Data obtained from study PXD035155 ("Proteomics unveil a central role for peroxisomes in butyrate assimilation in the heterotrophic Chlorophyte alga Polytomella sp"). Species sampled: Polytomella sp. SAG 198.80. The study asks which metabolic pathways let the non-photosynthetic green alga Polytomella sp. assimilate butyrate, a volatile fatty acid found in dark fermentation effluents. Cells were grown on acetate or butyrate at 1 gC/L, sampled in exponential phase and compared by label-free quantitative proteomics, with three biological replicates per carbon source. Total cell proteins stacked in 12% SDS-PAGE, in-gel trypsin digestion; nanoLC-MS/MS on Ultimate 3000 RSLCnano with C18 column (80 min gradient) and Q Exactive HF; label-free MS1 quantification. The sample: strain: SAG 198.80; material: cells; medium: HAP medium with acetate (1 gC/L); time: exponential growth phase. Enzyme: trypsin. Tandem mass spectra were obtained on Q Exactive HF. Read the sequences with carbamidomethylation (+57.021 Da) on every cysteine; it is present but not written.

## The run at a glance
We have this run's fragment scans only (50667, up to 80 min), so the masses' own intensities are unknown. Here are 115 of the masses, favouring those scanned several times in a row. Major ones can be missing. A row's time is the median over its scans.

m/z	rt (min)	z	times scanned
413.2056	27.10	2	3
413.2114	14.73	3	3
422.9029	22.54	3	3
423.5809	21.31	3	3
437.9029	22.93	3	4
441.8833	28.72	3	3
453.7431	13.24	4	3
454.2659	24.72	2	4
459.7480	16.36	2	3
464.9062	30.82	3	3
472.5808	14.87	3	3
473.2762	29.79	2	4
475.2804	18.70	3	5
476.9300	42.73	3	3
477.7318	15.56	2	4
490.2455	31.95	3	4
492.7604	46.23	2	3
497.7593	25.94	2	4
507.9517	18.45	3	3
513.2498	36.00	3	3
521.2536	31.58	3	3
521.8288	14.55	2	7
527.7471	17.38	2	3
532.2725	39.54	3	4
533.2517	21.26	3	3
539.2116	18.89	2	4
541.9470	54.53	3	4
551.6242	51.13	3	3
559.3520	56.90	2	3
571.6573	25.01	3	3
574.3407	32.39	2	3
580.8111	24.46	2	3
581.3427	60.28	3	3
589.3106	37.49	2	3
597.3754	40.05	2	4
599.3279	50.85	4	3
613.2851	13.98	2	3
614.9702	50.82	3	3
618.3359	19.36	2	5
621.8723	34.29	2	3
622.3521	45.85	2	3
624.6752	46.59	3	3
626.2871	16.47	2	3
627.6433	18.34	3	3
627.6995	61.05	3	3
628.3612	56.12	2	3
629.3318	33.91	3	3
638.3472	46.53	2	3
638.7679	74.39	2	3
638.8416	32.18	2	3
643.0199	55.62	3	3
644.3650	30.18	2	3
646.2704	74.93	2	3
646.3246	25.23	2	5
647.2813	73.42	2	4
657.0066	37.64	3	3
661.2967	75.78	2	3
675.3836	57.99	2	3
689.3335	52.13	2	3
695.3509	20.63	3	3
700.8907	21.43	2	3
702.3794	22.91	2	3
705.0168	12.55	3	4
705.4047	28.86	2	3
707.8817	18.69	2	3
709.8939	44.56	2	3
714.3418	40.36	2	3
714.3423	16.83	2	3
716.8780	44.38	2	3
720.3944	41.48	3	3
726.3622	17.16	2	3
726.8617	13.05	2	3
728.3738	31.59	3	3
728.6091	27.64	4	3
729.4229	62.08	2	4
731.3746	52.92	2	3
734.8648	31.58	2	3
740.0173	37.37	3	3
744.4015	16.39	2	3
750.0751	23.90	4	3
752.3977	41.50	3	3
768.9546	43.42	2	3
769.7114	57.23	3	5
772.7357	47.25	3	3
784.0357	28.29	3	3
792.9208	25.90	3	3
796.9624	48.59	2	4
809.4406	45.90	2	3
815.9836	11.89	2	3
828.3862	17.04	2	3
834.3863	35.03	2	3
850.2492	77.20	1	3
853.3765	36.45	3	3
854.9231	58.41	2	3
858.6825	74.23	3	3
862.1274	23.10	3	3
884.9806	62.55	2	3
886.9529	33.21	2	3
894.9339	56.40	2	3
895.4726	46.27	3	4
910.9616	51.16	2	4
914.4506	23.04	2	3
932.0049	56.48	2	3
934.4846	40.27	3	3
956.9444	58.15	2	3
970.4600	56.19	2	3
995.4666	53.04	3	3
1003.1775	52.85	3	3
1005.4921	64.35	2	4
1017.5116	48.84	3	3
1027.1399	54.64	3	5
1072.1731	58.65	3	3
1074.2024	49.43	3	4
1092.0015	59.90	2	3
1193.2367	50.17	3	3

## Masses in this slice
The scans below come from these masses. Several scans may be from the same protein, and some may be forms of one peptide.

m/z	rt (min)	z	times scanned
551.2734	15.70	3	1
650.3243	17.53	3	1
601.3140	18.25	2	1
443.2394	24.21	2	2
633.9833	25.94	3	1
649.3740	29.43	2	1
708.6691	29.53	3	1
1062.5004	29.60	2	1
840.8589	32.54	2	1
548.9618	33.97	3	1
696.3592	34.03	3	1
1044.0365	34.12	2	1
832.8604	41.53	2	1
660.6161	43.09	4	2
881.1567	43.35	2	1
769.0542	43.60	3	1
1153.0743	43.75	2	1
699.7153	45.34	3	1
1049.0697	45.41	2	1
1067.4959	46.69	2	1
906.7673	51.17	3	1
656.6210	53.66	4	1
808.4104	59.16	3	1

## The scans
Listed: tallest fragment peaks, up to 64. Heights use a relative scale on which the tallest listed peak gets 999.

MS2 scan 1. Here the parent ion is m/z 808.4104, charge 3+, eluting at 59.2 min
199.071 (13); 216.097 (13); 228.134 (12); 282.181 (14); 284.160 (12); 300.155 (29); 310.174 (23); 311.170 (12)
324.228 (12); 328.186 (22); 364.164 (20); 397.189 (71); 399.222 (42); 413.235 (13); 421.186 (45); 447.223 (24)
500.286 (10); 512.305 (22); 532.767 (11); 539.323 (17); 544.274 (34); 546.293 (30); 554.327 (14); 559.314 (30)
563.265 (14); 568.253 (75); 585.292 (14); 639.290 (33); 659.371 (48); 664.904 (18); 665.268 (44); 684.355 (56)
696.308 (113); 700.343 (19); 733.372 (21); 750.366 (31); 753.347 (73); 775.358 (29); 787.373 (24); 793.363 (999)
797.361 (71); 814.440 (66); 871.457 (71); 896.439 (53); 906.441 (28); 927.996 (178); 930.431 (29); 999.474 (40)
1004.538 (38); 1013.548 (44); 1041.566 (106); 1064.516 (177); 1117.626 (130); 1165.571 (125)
Matched peaks: 364.164 is y3, 421.186 is y4, 568.253 is y5, 639.290 is y6, 696.308 is y7, 793.363 is y8, 397.189 is y8++, 906.441 is y9, 328.186 is b3, 399.222 is b4, 512.305 is b5, 659.371 is b6, 310.174 is b3-H2O, 216.097 is internal GGT, 228.134 is internal LGG, 284.160 is internal PSV, 300.155 is internal LDA, 413.235 is internal LDAL, 447.223 is internal DALF
Possible identities:
1) VLDALFPSVLGGTCSIPGAFGCGK 90%

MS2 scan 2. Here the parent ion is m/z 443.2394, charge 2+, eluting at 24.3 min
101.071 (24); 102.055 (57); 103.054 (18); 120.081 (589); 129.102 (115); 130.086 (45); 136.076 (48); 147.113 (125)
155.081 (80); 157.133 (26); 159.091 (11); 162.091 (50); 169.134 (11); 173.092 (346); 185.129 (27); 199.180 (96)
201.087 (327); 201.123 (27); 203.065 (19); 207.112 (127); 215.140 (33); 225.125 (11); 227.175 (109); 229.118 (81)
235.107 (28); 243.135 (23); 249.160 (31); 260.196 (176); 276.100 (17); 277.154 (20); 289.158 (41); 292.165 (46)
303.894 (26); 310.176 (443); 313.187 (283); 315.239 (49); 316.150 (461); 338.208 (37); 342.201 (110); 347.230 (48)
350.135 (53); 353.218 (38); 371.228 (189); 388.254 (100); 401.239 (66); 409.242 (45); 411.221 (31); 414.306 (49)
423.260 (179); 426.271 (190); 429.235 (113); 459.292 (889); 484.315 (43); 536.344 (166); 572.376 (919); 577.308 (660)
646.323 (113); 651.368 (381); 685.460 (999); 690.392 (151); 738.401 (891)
Matched peaks: 147.113 is y1, 310.176 is y2, 423.260 is y3, 536.344 is y4, 651.368 is y5, 738.401 is y6, 235.107 is b2, 350.135 is b3, 129.102 is y1-H2O, 130.086 is y1-NH3, 292.165 is y2-H2O, 207.112 is a2, 316.150 is internal SDL, 342.201 is internal DLL, 429.235 is internal SDLL, 120.081 is imm F, 136.076 is imm Y
Possible identities:
1) FSDLLYK 99%

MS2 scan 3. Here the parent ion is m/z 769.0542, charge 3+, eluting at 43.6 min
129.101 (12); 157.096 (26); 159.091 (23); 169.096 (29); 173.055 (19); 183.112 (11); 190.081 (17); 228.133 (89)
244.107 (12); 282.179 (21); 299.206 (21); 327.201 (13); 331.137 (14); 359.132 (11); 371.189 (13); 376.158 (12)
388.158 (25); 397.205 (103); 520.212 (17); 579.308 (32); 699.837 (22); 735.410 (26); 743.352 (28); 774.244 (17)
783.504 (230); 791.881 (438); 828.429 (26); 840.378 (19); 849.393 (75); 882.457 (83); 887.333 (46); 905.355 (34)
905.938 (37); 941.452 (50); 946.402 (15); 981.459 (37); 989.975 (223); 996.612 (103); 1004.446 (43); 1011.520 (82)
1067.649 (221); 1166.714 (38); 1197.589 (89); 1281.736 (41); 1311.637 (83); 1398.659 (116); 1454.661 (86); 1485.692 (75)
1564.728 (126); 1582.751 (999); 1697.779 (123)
Matched peaks: 579.308 is y5, 735.410 is y6, 1011.520 is y8, 1197.589 is y9, 1311.637 is y10, 1398.659 is y11, 699.837 is y11++, 1485.692 is y12, 743.352 is y12++, 1582.751 is y13, 791.881 is y13++, 1697.779 is y14, 849.393 is y14++, 905.938 is y15++, 941.452 is y16++, 989.975 is y17++, 157.096 is b2, 228.133 is b3, 327.201 is b4, 1564.728 is y13-H2O, 840.378 is y14-H2O++, 981.459 is y17-NH3++, 129.101 is a2, 299.206 is a4, 169.096 is internal PA, 282.179 is internal PAL, 388.158 is internal SNW, 397.205 is internal PALD, 159.091 is imm W
Possible identities:
1) GVAVPALDPSSNWEFRPTSFK 99%

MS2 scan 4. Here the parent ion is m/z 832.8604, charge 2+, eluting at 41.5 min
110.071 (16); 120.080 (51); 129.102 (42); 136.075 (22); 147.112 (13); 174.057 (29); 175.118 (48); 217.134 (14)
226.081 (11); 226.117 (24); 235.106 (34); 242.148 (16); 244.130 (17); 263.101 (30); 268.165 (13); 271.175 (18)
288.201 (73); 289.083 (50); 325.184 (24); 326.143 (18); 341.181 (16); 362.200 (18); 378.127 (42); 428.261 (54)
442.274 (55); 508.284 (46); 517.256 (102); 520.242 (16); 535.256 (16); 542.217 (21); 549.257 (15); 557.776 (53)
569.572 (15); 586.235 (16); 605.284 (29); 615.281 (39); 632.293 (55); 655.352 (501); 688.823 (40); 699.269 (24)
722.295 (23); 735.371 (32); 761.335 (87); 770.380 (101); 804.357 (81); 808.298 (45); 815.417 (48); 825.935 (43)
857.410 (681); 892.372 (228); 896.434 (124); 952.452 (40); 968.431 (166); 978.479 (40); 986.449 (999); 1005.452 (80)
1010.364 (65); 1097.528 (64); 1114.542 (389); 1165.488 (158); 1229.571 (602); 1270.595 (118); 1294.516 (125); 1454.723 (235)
Matched peaks: 175.118 is y1, 288.201 is y2, 508.284 is y4, 655.352 is y5, 770.380 is y6, 857.410 is y7, 986.449 is y8, 1114.542 is y9, 557.776 is y9++, 1229.571 is y10, 688.823 is y11++, 174.057 is b1, 289.083 is b2, 1010.364 is b8, 271.175 is y2-NH3, 1097.528 is y9-NH3, 235.106 is internal DF-CO, 244.130 is internal DK, 263.101 is internal DF, 378.127 is internal DFD, 120.080 is imm F, 136.075 is imm Y
Possible identities:
1) (ac)-MDFDKESDFGYIR 99%

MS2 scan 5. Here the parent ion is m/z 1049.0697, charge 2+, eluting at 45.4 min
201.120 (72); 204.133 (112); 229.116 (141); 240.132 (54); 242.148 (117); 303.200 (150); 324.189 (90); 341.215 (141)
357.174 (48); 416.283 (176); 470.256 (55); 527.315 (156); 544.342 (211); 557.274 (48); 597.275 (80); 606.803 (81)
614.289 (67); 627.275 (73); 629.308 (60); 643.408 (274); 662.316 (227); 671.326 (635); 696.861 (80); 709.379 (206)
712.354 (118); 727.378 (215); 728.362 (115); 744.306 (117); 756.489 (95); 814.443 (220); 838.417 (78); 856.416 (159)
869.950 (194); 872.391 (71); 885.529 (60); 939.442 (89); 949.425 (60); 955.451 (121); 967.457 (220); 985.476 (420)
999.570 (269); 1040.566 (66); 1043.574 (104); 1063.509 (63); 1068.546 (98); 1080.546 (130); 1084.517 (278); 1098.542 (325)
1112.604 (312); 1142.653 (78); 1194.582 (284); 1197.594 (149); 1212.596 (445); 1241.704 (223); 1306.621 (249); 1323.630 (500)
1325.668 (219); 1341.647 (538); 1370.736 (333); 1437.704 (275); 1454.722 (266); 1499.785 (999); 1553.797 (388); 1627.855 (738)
Matched peaks: 204.133 is y2, 303.200 is y3, 416.283 is y4, 544.342 is y5, 643.408 is y6, 756.489 is y7, 885.529 is y8, 999.570 is y9, 1241.704 is y11, 1370.736 is y12, 1499.785 is y13, 1627.855 is y14, 814.443 is y14++, 229.116 is b2, 470.256 is b4, 985.476 is b8, 1212.596 is b10, 606.803 is b10++, 1341.647 is b11, 671.326 is b11++, 1454.722 is b12, 1553.797 is b13, 527.315 is y5-NH3, 869.950 is y15-NH3++, 324.189 is b3-H2O, 709.379 is b6-H2O, 838.417 is b7-H2O, 967.457 is b8-H2O, 1080.546 is b9-H2O, 1194.582 is b10-H2O, 1323.630 is b11-H2O, 662.316 is b11-H2O++, 1437.704 is b12-NH3, 201.120 is a2, 1040.566 is prec-NH3++, 242.148 is internal LQ, 341.215 is internal VLQ, 357.174 is internal ELN
Possible identities:
1) EVLQKEEELNEIVQLVGK 99%

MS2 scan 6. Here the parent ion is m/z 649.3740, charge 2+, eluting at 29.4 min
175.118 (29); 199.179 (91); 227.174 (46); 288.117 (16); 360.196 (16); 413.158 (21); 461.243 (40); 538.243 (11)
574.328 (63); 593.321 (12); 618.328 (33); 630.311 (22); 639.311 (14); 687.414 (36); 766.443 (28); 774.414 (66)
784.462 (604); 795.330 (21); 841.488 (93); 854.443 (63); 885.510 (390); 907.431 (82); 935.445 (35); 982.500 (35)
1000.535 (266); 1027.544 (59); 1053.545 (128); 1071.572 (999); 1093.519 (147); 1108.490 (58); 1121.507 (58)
Matched peaks: 175.118 is y1, 360.196 is y3, 461.243 is y4, 574.328 is y5, 687.414 is y6, 784.462 is y7, 885.510 is y8, 1000.535 is y9, 1071.572 is y10, 227.174 is b2, 593.321 is b6-H2O, 199.179 is a2, 288.117 is internal ADT
Possible identities:
1) LIADTPLLTGQR 99%

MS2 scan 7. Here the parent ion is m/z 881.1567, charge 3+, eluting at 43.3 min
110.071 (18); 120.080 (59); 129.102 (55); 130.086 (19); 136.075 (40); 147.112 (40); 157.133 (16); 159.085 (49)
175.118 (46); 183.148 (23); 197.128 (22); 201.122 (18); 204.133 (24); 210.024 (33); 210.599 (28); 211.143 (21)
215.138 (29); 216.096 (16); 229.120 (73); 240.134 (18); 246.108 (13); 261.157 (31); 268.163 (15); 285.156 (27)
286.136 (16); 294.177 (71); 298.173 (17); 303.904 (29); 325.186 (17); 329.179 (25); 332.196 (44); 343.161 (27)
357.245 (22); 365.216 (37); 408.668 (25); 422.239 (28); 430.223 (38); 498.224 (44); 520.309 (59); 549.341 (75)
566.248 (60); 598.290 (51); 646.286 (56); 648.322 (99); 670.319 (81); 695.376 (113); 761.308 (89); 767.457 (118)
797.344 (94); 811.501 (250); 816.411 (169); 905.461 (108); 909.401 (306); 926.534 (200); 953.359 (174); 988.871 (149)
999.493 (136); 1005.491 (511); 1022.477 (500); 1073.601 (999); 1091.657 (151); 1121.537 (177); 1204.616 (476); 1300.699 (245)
Matched peaks: 147.112 is y1, 357.245 is y3, 811.501 is y7, 926.534 is y8, 1073.601 is y9, 767.457 is b7, 1091.657 is b11, 129.102 is y1-H2O, 130.086 is y1-NH3, 268.163 is internal LGP, 286.136 is internal DGI, 298.173 is internal PLS, 325.186 is internal LGPG, 329.179 is internal TNI, 120.080 is imm F
Possible identities:
1) KPLSVELGPGIM(ox)TNIFDGIQRPLK picked at isotope +2 75%
2) KPLSVELGP(ox)GIMTNIFDGIQRPLK picked at isotope +2 5%

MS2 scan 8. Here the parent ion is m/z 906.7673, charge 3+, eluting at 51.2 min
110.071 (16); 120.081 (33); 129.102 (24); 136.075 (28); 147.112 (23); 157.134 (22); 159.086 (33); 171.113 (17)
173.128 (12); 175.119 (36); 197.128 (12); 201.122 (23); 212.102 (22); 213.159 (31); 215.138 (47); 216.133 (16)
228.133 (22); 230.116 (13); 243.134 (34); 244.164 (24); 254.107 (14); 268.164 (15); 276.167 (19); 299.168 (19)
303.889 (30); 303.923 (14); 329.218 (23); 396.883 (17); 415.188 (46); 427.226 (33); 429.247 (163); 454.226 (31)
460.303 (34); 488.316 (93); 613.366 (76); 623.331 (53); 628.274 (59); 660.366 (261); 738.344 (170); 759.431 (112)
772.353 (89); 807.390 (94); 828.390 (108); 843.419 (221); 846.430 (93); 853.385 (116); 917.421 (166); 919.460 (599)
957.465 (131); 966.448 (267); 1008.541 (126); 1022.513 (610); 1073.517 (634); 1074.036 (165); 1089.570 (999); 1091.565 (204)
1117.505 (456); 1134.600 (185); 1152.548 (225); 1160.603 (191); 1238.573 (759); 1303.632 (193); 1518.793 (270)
Matched peaks: 175.119 is y1, 276.167 is y2, 488.316 is y4, 660.366 is y6, 759.431 is y7, 919.460 is y8, 1089.570 is y10, 1160.603 is y11, 966.448 is y17++, 1073.517 is y19++, 1152.548 is y21++, 1238.573 is y23++, 243.134 is b2, 415.188 is b4, 957.465 is y17-H2O++, 215.138 is a2, 171.113 is internal GL, 173.128 is internal VT-CO, 201.122 is internal VT, 213.159 is internal IV, 228.133 is internal QV, 136.075 is imm Y
Possible identities:
1) LEGDSATIQVYEETAGLCVGDIVTR + a sodium ion in place of a proton (+21.982 Da) (site open) 90%

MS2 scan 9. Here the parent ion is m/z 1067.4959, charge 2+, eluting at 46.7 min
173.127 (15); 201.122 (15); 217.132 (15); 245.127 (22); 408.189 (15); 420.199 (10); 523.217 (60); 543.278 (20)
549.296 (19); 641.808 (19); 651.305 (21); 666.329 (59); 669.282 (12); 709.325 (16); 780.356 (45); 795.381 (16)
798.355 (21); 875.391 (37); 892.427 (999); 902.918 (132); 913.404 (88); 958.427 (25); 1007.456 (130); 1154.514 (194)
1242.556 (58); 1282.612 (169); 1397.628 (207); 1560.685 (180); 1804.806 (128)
Matched peaks: 420.199 is y3, 666.329 is y5, 795.381 is y6, 892.427 is y7, 1007.456 is y8, 1154.514 is y9, 1282.612 is y10, 641.808 is y10++, 1397.628 is y11, 1560.685 is y12, 1804.806 is y14, 902.918 is y14++, 201.122 is b2, 1242.556 is b10, 875.391 is y7-NH3, 958.427 is y15-H2O++, 173.127 is a2, 217.132 is internal PF-CO, 245.127 is internal PF, 408.189 is internal PFY, 523.217 is internal PFYD, 651.305 is internal PFYDK
Possible identities:
1) SLEPFYDKFDPEFVNMR 99%

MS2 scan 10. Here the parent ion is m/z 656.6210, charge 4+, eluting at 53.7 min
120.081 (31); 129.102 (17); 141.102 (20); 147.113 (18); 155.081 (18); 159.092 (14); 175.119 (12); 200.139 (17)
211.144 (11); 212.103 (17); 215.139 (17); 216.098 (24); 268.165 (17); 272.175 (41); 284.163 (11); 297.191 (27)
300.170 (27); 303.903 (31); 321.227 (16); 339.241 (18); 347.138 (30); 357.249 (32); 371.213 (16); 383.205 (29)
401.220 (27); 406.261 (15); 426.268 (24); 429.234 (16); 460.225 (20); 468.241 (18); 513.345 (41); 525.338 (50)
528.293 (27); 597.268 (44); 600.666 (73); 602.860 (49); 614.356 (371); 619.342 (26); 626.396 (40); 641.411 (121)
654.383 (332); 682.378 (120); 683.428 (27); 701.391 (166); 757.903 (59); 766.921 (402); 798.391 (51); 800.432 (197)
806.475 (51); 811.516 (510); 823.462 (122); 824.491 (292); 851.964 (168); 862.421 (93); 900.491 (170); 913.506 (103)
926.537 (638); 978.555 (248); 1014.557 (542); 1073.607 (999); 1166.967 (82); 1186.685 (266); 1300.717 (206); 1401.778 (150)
Matched peaks: 147.113 is y1, 357.249 is y3, 513.345 is y4, 641.411 is y5, 811.516 is y7, 406.261 is y7++, 926.537 is y8, 1073.607 is y9, 1186.685 is y10, 1300.717 is y11, 1401.778 is y12, 701.391 is y12++, 766.921 is y13++, 823.462 is y14++, 851.964 is y15++, 900.491 is y16++, 600.666 is y16+++, 339.241 is b3, 426.268 is b4, 525.338 is b5, 654.383 is b6, 824.491 is b8, 978.555 is b10, 129.102 is y1-H2O, 528.293 is y9-H2O++, 757.903 is y13-H2O++, 321.227 is b3-H2O, 806.475 is b8-H2O, 155.081 is internal GP, 211.144 is internal PL, 212.103 is internal GPG, 216.098 is internal TN, 268.165 is internal LGP, 347.138 is internal MTN, 429.234 is internal LSVE, 120.081 is imm F
Possible identities:
1) KPLSVELGPGIMTNIFDGIQRPLK 99%
Likely co-fragmented peptide: LWTLWPQLEK [z=2] - 300.170 is b2, 401.220 is b3, 800.432 is y6, 913.506 is y7, 1014.557 is y8

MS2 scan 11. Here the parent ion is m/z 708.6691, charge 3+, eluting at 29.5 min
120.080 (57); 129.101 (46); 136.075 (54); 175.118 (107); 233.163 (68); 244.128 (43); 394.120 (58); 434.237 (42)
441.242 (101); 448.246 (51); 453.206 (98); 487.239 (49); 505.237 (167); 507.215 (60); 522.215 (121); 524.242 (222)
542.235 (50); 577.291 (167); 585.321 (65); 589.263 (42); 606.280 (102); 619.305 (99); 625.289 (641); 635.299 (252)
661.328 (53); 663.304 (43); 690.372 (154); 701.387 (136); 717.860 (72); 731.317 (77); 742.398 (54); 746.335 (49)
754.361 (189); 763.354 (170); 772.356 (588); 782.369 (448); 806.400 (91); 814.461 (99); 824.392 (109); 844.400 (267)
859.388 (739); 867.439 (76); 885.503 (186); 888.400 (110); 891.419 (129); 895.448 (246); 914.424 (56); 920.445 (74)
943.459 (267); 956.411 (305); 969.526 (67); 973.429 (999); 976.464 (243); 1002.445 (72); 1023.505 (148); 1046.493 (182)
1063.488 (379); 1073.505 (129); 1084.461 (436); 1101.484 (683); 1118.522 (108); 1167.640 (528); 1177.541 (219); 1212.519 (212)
Matched peaks: 175.118 is y1, 453.206 is y3, 524.242 is y4, 625.289 is y5, 772.356 is y6, 859.388 is y7, 973.429 is y8, 1101.484 is y9, 619.305 is b5, 782.369 is b6, 895.448 is b7, 1023.505 is b8, 507.215 is y4-NH3, 956.411 is y8-NH3, 1084.461 is y9-NH3, 1212.519 is y10-NH3, 663.304 is y11-NH3++, 244.128 is b4-NH3++, 233.163 is a2, 394.120 is internal DDY, 522.215 is internal KDDY, 120.080 is imm F, 136.075 is imm Y
Possible identities:
1) FIKDDYLQQNSFTAYDR 99%

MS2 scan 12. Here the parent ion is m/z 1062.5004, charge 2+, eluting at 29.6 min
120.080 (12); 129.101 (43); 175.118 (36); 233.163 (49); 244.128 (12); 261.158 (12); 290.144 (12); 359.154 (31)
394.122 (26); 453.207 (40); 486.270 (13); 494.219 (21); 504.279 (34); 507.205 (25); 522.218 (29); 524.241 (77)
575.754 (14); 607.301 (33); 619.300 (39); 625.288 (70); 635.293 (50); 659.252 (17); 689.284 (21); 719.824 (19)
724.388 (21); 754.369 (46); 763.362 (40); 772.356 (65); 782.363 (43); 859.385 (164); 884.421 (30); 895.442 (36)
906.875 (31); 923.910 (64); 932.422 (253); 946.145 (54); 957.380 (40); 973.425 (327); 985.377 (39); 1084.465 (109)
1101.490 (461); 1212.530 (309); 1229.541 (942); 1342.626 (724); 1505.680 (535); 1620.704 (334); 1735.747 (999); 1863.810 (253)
The same neutral mass as scan 11, in a different charge state and at about the same time. Shared peaks include that scan's y1, y3, y4, y5, y6, y7, y8 and y9.
Matched peaks: 175.118 is y1, 290.144 is y2, 453.207 is y3, 524.241 is y4, 625.288 is y5, 772.356 is y6, 859.385 is y7, 973.425 is y8, 1101.490 is y9, 1229.541 is y10, 1342.626 is y11, 1505.680 is y12, 1620.704 is y13, 1735.747 is y14, 1863.810 is y15, 932.422 is y15++, 261.158 is b2, 504.279 is b4, 619.300 is b5, 782.363 is b6, 895.442 is b7, 1084.465 is y9-NH3, 1212.530 is y10-NH3, 923.910 is y15-NH3++, 486.270 is b4-H2O, 233.163 is a2, 754.369 is a6, 244.128 is internal KD, 359.154 is internal KDD, 394.122 is internal DDY, 507.205 is internal DDYL, 522.218 is internal KDDY, 120.080 is imm F
Possible identities:
1) FIKDDYLQQNSFTAYDR 99%

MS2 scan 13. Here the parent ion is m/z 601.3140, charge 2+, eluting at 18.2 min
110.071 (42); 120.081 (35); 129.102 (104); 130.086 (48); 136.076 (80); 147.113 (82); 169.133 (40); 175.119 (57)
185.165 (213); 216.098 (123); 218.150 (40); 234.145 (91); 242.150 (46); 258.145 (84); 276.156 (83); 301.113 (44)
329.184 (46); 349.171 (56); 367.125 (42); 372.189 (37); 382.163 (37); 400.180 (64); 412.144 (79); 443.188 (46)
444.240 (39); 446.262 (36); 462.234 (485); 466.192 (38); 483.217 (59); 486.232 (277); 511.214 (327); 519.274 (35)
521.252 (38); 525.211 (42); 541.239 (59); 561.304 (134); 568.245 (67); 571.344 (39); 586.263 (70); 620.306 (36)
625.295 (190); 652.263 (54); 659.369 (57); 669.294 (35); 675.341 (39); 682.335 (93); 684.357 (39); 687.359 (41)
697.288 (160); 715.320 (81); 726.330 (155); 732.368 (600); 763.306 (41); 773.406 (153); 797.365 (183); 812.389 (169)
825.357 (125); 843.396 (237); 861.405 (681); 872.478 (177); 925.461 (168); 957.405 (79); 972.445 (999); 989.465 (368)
Matched peaks: 147.113 is y1, 276.156 is y2, 462.234 is y3, 561.304 is y4, 675.341 is y5, 732.368 is y6, 861.405 is y7, 989.465 is y8, 129.102 is y1-H2O, 130.086 is y1-NH3, 258.145 is y2-H2O, 843.396 is y7-H2O, 972.445 is y8-NH3, 486.232 is y8-H2O++, 185.165 is a2, 242.150 is internal LQ, 301.113 is internal EGN, 400.180 is internal EGNV
Possible identities:
1) VLQEGNVWEK 99%

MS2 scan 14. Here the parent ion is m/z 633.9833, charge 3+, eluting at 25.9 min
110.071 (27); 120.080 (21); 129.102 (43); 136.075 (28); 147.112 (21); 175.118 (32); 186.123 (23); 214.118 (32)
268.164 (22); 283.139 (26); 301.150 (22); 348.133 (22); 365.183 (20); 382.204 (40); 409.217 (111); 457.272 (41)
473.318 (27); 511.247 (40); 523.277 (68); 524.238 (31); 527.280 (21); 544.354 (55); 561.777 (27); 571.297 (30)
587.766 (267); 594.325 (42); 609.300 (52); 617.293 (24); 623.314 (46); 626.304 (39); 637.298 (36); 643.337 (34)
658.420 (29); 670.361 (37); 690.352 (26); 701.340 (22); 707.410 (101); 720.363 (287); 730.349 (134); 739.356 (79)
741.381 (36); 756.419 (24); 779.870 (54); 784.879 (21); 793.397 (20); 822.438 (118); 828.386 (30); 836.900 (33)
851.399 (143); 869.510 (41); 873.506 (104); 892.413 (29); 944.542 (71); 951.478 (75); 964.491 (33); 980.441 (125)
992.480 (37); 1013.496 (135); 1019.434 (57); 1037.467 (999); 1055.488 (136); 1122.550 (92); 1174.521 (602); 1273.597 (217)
Matched peaks: 175.118 is y1, 409.217 is y3, 524.238 is y4, 623.314 is y5, 720.363 is y6, 851.399 is y7, 980.441 is y8, 1037.467 is y9, 1174.521 is y10, 587.766 is y10++, 1273.597 is y11, 637.298 is y11++, 730.349 is y13++, 836.900 is y15++, 828.386 is y15-NH3++, 511.247 is b6-NH3, 186.123 is internal VN-CO, 214.118 is internal VN, 283.139 is internal NVS-H2O, 301.150 is internal NVS, 110.071 is imm H, 136.075 is imm Y
Possible identities:
1) AGVNVSVVHGEMPVDAYR 99%

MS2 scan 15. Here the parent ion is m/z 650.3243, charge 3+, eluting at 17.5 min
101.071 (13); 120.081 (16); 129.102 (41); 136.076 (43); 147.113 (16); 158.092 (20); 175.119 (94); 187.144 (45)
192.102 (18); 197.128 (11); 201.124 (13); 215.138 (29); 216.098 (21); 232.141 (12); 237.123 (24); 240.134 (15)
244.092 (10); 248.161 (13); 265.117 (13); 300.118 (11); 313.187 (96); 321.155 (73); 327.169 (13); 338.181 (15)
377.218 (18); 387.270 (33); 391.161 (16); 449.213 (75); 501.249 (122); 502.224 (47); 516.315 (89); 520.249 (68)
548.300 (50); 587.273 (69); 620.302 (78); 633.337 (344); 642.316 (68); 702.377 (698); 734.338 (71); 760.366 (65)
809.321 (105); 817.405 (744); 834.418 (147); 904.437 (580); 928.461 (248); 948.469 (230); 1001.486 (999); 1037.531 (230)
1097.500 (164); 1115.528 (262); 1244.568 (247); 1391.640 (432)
Matched peaks: 175.119 is y1, 387.270 is y3, 516.315 is y4, 702.377 is y6, 817.405 is y7, 904.437 is y8, 1001.486 is y9, 501.249 is y9++, 1115.528 is y10, 1244.568 is y11, 1391.640 is y12, 760.366 is y13++, 215.138 is b2, 948.469 is b8, 158.092 is y1-NH3, 197.128 is b2-H2O, 187.144 is a2, 216.098 is internal SQ, 244.092 is internal EN, 300.118 is internal PSD, 391.161 is internal FEN, 101.071 is imm Q, 120.081 is imm F
Possible identities:
1) LTSQKFENPSDGEEVLR 99%

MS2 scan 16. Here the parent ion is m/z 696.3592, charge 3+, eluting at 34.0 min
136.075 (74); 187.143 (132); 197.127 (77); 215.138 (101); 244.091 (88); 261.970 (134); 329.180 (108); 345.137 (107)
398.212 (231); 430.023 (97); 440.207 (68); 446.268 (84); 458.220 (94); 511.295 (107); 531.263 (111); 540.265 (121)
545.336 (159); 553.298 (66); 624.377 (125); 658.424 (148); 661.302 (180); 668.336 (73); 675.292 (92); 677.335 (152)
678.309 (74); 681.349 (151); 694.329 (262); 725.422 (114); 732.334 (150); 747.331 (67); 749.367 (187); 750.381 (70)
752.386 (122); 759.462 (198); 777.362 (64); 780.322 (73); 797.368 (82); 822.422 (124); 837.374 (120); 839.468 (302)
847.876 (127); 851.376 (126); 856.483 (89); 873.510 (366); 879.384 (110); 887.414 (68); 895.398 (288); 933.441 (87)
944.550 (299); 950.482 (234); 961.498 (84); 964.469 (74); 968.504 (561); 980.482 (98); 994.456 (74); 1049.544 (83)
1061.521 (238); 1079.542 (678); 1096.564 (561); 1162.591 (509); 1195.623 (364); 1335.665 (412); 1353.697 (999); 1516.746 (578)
Matched peaks: 398.212 is y3, 511.295 is y4, 624.377 is y5, 725.422 is y6, 839.468 is y7, 968.504 is y8, 1096.564 is y9, 1195.623 is y10, 1353.697 is y12, 1516.746 is y13, 215.138 is b2, 458.220 is b5, 950.482 is y8-H2O, 1079.542 is y9-NH3, 540.265 is y9-NH3++, 668.336 is y12-H2O++, 750.381 is y13-NH3++, 197.127 is b2-H2O, 440.207 is b5-H2O, 553.298 is b6-H2O, 187.143 is a2, 244.091 is internal EN, 329.180 is internal TVQ, 345.137 is internal ENT, 136.075 is imm Y
Possible identities:
1) ITAGDIYGTVQENTLINHK 99%

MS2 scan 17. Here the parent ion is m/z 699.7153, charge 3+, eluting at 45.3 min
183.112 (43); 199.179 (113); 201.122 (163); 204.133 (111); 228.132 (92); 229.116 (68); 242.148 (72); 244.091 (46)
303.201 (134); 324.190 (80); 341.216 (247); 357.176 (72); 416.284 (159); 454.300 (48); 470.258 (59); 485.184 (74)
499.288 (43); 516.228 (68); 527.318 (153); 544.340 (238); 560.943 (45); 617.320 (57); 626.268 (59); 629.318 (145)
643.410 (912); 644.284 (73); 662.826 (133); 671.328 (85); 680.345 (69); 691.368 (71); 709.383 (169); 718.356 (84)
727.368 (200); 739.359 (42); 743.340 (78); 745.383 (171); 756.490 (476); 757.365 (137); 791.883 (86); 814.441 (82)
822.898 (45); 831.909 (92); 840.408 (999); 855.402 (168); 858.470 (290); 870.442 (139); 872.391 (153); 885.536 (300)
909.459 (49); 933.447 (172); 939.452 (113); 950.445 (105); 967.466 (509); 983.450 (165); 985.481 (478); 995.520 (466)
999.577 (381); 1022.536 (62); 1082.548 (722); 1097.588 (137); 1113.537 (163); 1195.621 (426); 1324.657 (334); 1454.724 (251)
The same neutral mass as scan 5, in a different charge state and at about the same time. Recurring here: scan 5's y3, y4, y5, y6, y7, y8, y9 and y14++.
Matched peaks: 204.133 is y2, 303.201 is y3, 416.284 is y4, 544.340 is y5, 643.410 is y6, 756.490 is y7, 885.536 is y8, 999.577 is y9, 814.441 is y14++, 229.116 is b2, 470.258 is b4, 985.481 is b8, 671.328 is b11++, 1454.724 is b12, 527.318 is y5-NH3, 324.190 is b3-H2O, 709.383 is b6-H2O, 967.466 is b8-H2O, 201.122 is a2, 228.132 is internal LN, 242.148 is internal LQ, 244.091 is internal NE, 341.216 is internal VLQ, 357.176 is internal ELN, 454.300 is internal IVQL, 499.288 is internal LQKE, 516.228 is internal KEEE
Possible identities:
1) EVLQKEEELNEIVQLVGK 99%

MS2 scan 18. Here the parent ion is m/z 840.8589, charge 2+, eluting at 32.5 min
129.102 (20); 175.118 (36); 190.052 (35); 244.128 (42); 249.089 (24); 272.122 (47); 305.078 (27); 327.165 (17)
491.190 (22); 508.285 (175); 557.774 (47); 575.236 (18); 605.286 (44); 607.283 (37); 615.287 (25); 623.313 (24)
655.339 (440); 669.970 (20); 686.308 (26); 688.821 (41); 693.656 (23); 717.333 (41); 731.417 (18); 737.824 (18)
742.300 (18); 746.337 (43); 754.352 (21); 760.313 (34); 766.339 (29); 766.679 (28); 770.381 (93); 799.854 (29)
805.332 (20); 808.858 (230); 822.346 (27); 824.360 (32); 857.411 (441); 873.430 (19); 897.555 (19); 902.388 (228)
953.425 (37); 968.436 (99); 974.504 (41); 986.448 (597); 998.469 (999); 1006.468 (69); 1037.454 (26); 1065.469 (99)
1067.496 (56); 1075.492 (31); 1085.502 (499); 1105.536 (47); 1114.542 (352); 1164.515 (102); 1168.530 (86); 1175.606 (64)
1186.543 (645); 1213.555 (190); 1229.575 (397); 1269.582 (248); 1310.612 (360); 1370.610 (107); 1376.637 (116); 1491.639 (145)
Compared with scan 4, the neutral mass is about 16.00 Da heavier. Recurring here: that scan's y4, y6, y7, y8, y9, y9++, y10 and y11++. Shifted by that mass: that scan's b1 to 190.052, b2 to 305.078.
Matched peaks: 175.118 is y1, 508.285 is y4, 770.381 is y6, 857.411 is y7, 986.448 is y8, 1114.542 is y9, 557.774 is y9++, 1229.575 is y10, 615.287 is y10++, 1376.637 is y11, 688.821 is y11++, 746.337 is y12++, 190.052 is b1, 305.078 is b2, 968.436 is y8-H2O, 737.824 is y12-NH3++, 760.313 is b6-CH4SO, 808.858 is prec-CH4SO++
Possible identities:
1) (ac)-M(ox)DFDKESDFGYIR 98%

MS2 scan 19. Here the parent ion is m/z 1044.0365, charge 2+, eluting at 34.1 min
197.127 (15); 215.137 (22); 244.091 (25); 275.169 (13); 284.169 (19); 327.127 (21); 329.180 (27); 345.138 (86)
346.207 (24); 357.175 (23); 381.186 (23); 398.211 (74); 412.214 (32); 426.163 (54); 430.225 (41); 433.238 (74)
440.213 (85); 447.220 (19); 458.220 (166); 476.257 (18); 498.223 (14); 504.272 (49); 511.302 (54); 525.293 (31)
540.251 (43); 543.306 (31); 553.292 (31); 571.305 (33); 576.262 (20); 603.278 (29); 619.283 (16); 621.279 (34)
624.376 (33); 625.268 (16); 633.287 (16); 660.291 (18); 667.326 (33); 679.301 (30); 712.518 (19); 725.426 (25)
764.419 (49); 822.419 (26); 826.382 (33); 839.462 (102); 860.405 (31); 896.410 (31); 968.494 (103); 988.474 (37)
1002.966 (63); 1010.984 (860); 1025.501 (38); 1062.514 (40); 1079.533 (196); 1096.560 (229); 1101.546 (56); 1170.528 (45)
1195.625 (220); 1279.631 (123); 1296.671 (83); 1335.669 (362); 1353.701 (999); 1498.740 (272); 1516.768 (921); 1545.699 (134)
Same neutral mass as scan 16, at another charge and at about the same time. Shared peaks include scan 16's y5, y6, y7, y8, y9, y10, y12 and y13.
Matched peaks: 284.169 is y2, 398.211 is y3, 511.302 is y4, 624.376 is y5, 725.426 is y6, 839.462 is y7, 968.494 is y8, 1096.560 is y9, 1195.625 is y10, 1296.671 is y11, 1353.701 is y12, 1516.768 is y13, 215.137 is b2, 458.220 is b5, 571.305 is b6, 381.186 is y3-NH3, 1079.533 is y9-NH3, 1335.669 is y12-H2O, 1498.740 is y13-H2O, 197.127 is b2-H2O, 440.213 is b5-H2O, 553.292 is b6-H2O, 1101.546 is b11-H2O, 430.225 is a5, 543.306 is a6, 244.091 is internal EN, 327.127 is internal ENT-H2O, 329.180 is internal TVQ, 345.138 is internal ENT, 357.175 is internal VQE
Possible identities:
1) ITAGDIYGTVQENTLINHK 99%

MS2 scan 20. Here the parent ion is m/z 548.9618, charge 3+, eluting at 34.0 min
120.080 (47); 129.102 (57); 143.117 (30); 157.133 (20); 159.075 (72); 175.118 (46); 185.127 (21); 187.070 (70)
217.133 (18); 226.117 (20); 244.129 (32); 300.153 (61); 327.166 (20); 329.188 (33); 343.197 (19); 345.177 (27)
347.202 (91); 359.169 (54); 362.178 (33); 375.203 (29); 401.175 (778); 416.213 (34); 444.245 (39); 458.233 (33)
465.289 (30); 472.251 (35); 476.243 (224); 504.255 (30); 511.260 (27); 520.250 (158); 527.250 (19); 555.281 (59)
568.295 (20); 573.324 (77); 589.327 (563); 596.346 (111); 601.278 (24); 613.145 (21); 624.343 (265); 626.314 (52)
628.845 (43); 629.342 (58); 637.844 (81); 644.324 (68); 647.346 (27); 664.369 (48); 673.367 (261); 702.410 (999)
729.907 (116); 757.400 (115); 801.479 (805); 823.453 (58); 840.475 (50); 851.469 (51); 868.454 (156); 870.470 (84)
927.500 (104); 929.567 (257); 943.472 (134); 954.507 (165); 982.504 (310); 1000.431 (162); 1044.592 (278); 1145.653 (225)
Matched peaks: 175.118 is y1, 347.202 is y3, 476.243 is y4, 589.327 is y5, 702.410 is y6, 801.479 is y7, 929.567 is y8, 465.289 is y8++, 1044.592 is y9, 1145.653 is y10, 573.324 is y10++, 637.844 is y11++, 673.367 is y12++, 729.907 is y13++, 187.070 is b2, 300.153 is b3, 601.278 is b6, 943.472 is b9, 329.188 is y3-H2O, 458.233 is y4-H2O, 343.197 is y6-NH3++, 628.845 is y11-H2O++, 159.075 is a2, 157.133 is internal AL-CO, 185.127 is internal AL, 244.129 is internal DK, 327.166 is internal TDK-H2O, 345.177 is internal TDK, 444.245 is internal TDKV, 629.342 is y11-H2O++ isotope
Possible identities:
1) DALAETDKVILETAR 99%

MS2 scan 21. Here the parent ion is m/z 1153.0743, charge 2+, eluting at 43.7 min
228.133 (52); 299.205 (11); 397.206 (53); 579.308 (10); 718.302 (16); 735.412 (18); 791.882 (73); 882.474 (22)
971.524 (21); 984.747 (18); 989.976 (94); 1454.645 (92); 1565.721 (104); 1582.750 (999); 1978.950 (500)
Same neutral mass as scan 3, in a different charge state and at about the same time. The peaks in common include scan 3's b3, y5, y6, y13, y13++ and y17++.
Matched peaks: 579.308 is y5, 735.412 is y6, 882.474 is y7, 1582.750 is y13, 791.882 is y13++, 1978.950 is y17, 989.976 is y17++, 228.133 is b3, 1565.721 is y13-NH3, 397.206 is internal PALD
Possible identities:
1) GVAVPALDPSSNWEFRPTSFK 90%

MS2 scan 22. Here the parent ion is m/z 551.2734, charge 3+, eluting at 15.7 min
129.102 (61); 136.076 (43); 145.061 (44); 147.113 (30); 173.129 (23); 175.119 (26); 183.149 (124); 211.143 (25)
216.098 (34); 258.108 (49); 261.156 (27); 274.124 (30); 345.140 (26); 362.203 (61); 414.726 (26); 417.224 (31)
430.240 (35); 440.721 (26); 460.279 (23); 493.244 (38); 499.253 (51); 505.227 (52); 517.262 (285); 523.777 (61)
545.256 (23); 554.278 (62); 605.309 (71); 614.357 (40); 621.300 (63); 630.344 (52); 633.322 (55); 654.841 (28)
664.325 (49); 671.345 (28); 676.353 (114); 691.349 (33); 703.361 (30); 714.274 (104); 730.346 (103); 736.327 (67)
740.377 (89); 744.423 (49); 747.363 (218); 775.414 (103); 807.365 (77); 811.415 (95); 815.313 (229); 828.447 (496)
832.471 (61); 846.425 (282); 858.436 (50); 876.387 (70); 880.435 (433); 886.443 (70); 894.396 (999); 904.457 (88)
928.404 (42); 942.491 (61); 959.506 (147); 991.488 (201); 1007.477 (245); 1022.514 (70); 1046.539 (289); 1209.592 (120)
Matched peaks: -
Possible identities: unidentified

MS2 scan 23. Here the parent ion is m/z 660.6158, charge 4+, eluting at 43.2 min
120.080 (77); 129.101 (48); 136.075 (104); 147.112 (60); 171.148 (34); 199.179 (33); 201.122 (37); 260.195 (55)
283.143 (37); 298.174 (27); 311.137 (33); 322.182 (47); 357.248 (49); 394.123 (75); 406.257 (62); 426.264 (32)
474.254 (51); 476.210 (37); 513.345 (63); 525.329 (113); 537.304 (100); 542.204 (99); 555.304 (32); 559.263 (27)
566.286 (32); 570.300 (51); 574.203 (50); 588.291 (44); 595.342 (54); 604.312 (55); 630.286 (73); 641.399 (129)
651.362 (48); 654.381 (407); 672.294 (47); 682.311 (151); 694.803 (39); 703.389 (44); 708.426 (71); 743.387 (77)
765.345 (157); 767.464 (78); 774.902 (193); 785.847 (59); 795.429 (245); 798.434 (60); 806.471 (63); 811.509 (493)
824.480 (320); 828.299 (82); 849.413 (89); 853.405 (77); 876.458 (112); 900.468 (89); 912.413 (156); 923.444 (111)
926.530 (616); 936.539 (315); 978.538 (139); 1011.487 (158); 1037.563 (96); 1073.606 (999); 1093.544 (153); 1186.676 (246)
Against scan 10, this peptide measures about 15.98 Da heavier. The peaks in common include scan 10's y3, y4, y5, y7, y7++, y8, y9 and y10. Moved by the same mass, divided by the ion's charge: scan 10's y13++ to 774.902.
Matched peaks: 147.112 is y1, 260.195 is y2, 357.248 is y3, 513.345 is y4, 641.399 is y5, 811.509 is y7, 406.257 is y7++, 926.530 is y8, 1073.606 is y9, 537.304 is y9++, 1186.676 is y10, 774.902 is y13++, 426.264 is b4, 525.329 is b5, 654.381 is b6, 767.464 is b7, 824.480 is b8, 978.538 is b10, 129.101 is y1-H2O, 806.471 is b8-H2O, 201.122 is internal LS, 298.174 is internal PLS, 476.210 is internal IM(ox)TN, 630.286 is internal PGIM(ox)TN, 120.080 is imm F
Possible identities:
1) KPLSVELGPGIM(ox)TNIFDGIQRPLK 99%

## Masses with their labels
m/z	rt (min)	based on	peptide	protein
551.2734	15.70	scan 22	unknown	-
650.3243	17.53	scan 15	LTSQKFENPSDGEEVLR	H(+)-transporting two-sector ATPase (A0A6U0VAK8)
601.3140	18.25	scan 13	VLQEGNVWEK	coproporphyrinogen oxidase (A6XGX0)
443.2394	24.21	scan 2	FSDLLYK	H(+)-transporting two-sector ATPase (A0A6U0VAK8)
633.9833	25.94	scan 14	AGVNVSVVHGEMPVDAYR	coproporphyrinogen oxidase (A6XGX0)
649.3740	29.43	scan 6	LIADTPLLTGQR	H(+)-transporting two-sector ATPase (A0A6U0VAK8)
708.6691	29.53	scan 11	FIKDDYLQQNSFTAYDR	H(+)-transporting two-sector ATPase (A0A6U0VAK8)
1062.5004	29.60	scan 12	FIKDDYLQQNSFTAYDR	H(+)-transporting two-sector ATPase (A0A6U0VAK8)
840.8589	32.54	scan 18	(ac)-M(ox)DFDKESDFGYIR	H(+)-transporting two-sector ATPase (A0A6U0VAK8)
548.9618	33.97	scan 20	DALAETDKVILETAR	H(+)-transporting two-sector ATPase (A0A6U0VAK8)
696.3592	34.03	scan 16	ITAGDIYGTVQENTLINHK	H(+)-transporting two-sector ATPase (A0A6U0VAK8)
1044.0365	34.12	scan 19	ITAGDIYGTVQENTLINHK	H(+)-transporting two-sector ATPase (A0A6U0VAK8)
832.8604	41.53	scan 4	(ac)-MDFDKESDFGYIR	H(+)-transporting two-sector ATPase (A0A6U0VAK8)
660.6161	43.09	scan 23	KPLSVELGPGIM(ox)TNIFDGIQRPLK	H(+)-transporting two-sector ATPase (A0A6U0VAK8)
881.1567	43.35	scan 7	KPLSVELGPGIM(ox)TNIFDGIQRPLK picked at isotope +2 (site uncertain)	H(+)-transporting two-sector ATPase (A0A6U0VAK8)
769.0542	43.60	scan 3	GVAVPALDPSSNWEFRPTSFK	H(+)-transporting two-sector ATPase (A0A6U0VAK8)
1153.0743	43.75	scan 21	GVAVPALDPSSNWEFRPTSFK	H(+)-transporting two-sector ATPase (A0A6U0VAK8)
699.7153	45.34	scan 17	EVLQKEEELNEIVQLVGK	H(+)-transporting two-sector ATPase (A0A6U0VAK8)
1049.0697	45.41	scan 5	EVLQKEEELNEIVQLVGK	H(+)-transporting two-sector ATPase (A0A6U0VAK8)
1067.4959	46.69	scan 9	SLEPFYDKFDPEFVNMR	H(+)-transporting two-sector ATPase (A0A6U0VAK8)
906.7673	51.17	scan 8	LEGDSATIQVYEETAGLCVGDIVTR + a sodium ion in place of a proton (+21.982 Da) (site open)	H(+)-transporting two-sector ATPase (A0A6U0VAK8)
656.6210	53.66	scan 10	KPLSVELGPGIMTNIFDGIQRPLK	H(+)-transporting two-sector ATPase (A0A6U0VAK8)
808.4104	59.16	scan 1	VLDALFPSVLGGTCSIPGAFGCGK	H(+)-transporting two-sector ATPase (A0A6U0VAK8)

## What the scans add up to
- Scans 1, 2, 3, 4, 5, 6, 7, 8, 9, 10, 11, 12, 15, 16, 17, 18, 19, 20, 21 and 23: 13 peptides of H(+)-transporting two-sector ATPase (PPAR00522_LOCUS7494, A0A6U0VAK8, Polytomella parva). These scans cover residues 1-13, 48-72, 75-98, 112-132, 137-155, 211-246, 451-467, 472-521 and 568-591 of its 608 residues.
- Scans 13 and 14: 2 peptides of coproporphyrinogen oxidase (A6XGX0, Polytomella parva). These scans cover residues 73-100 of its 193 residues.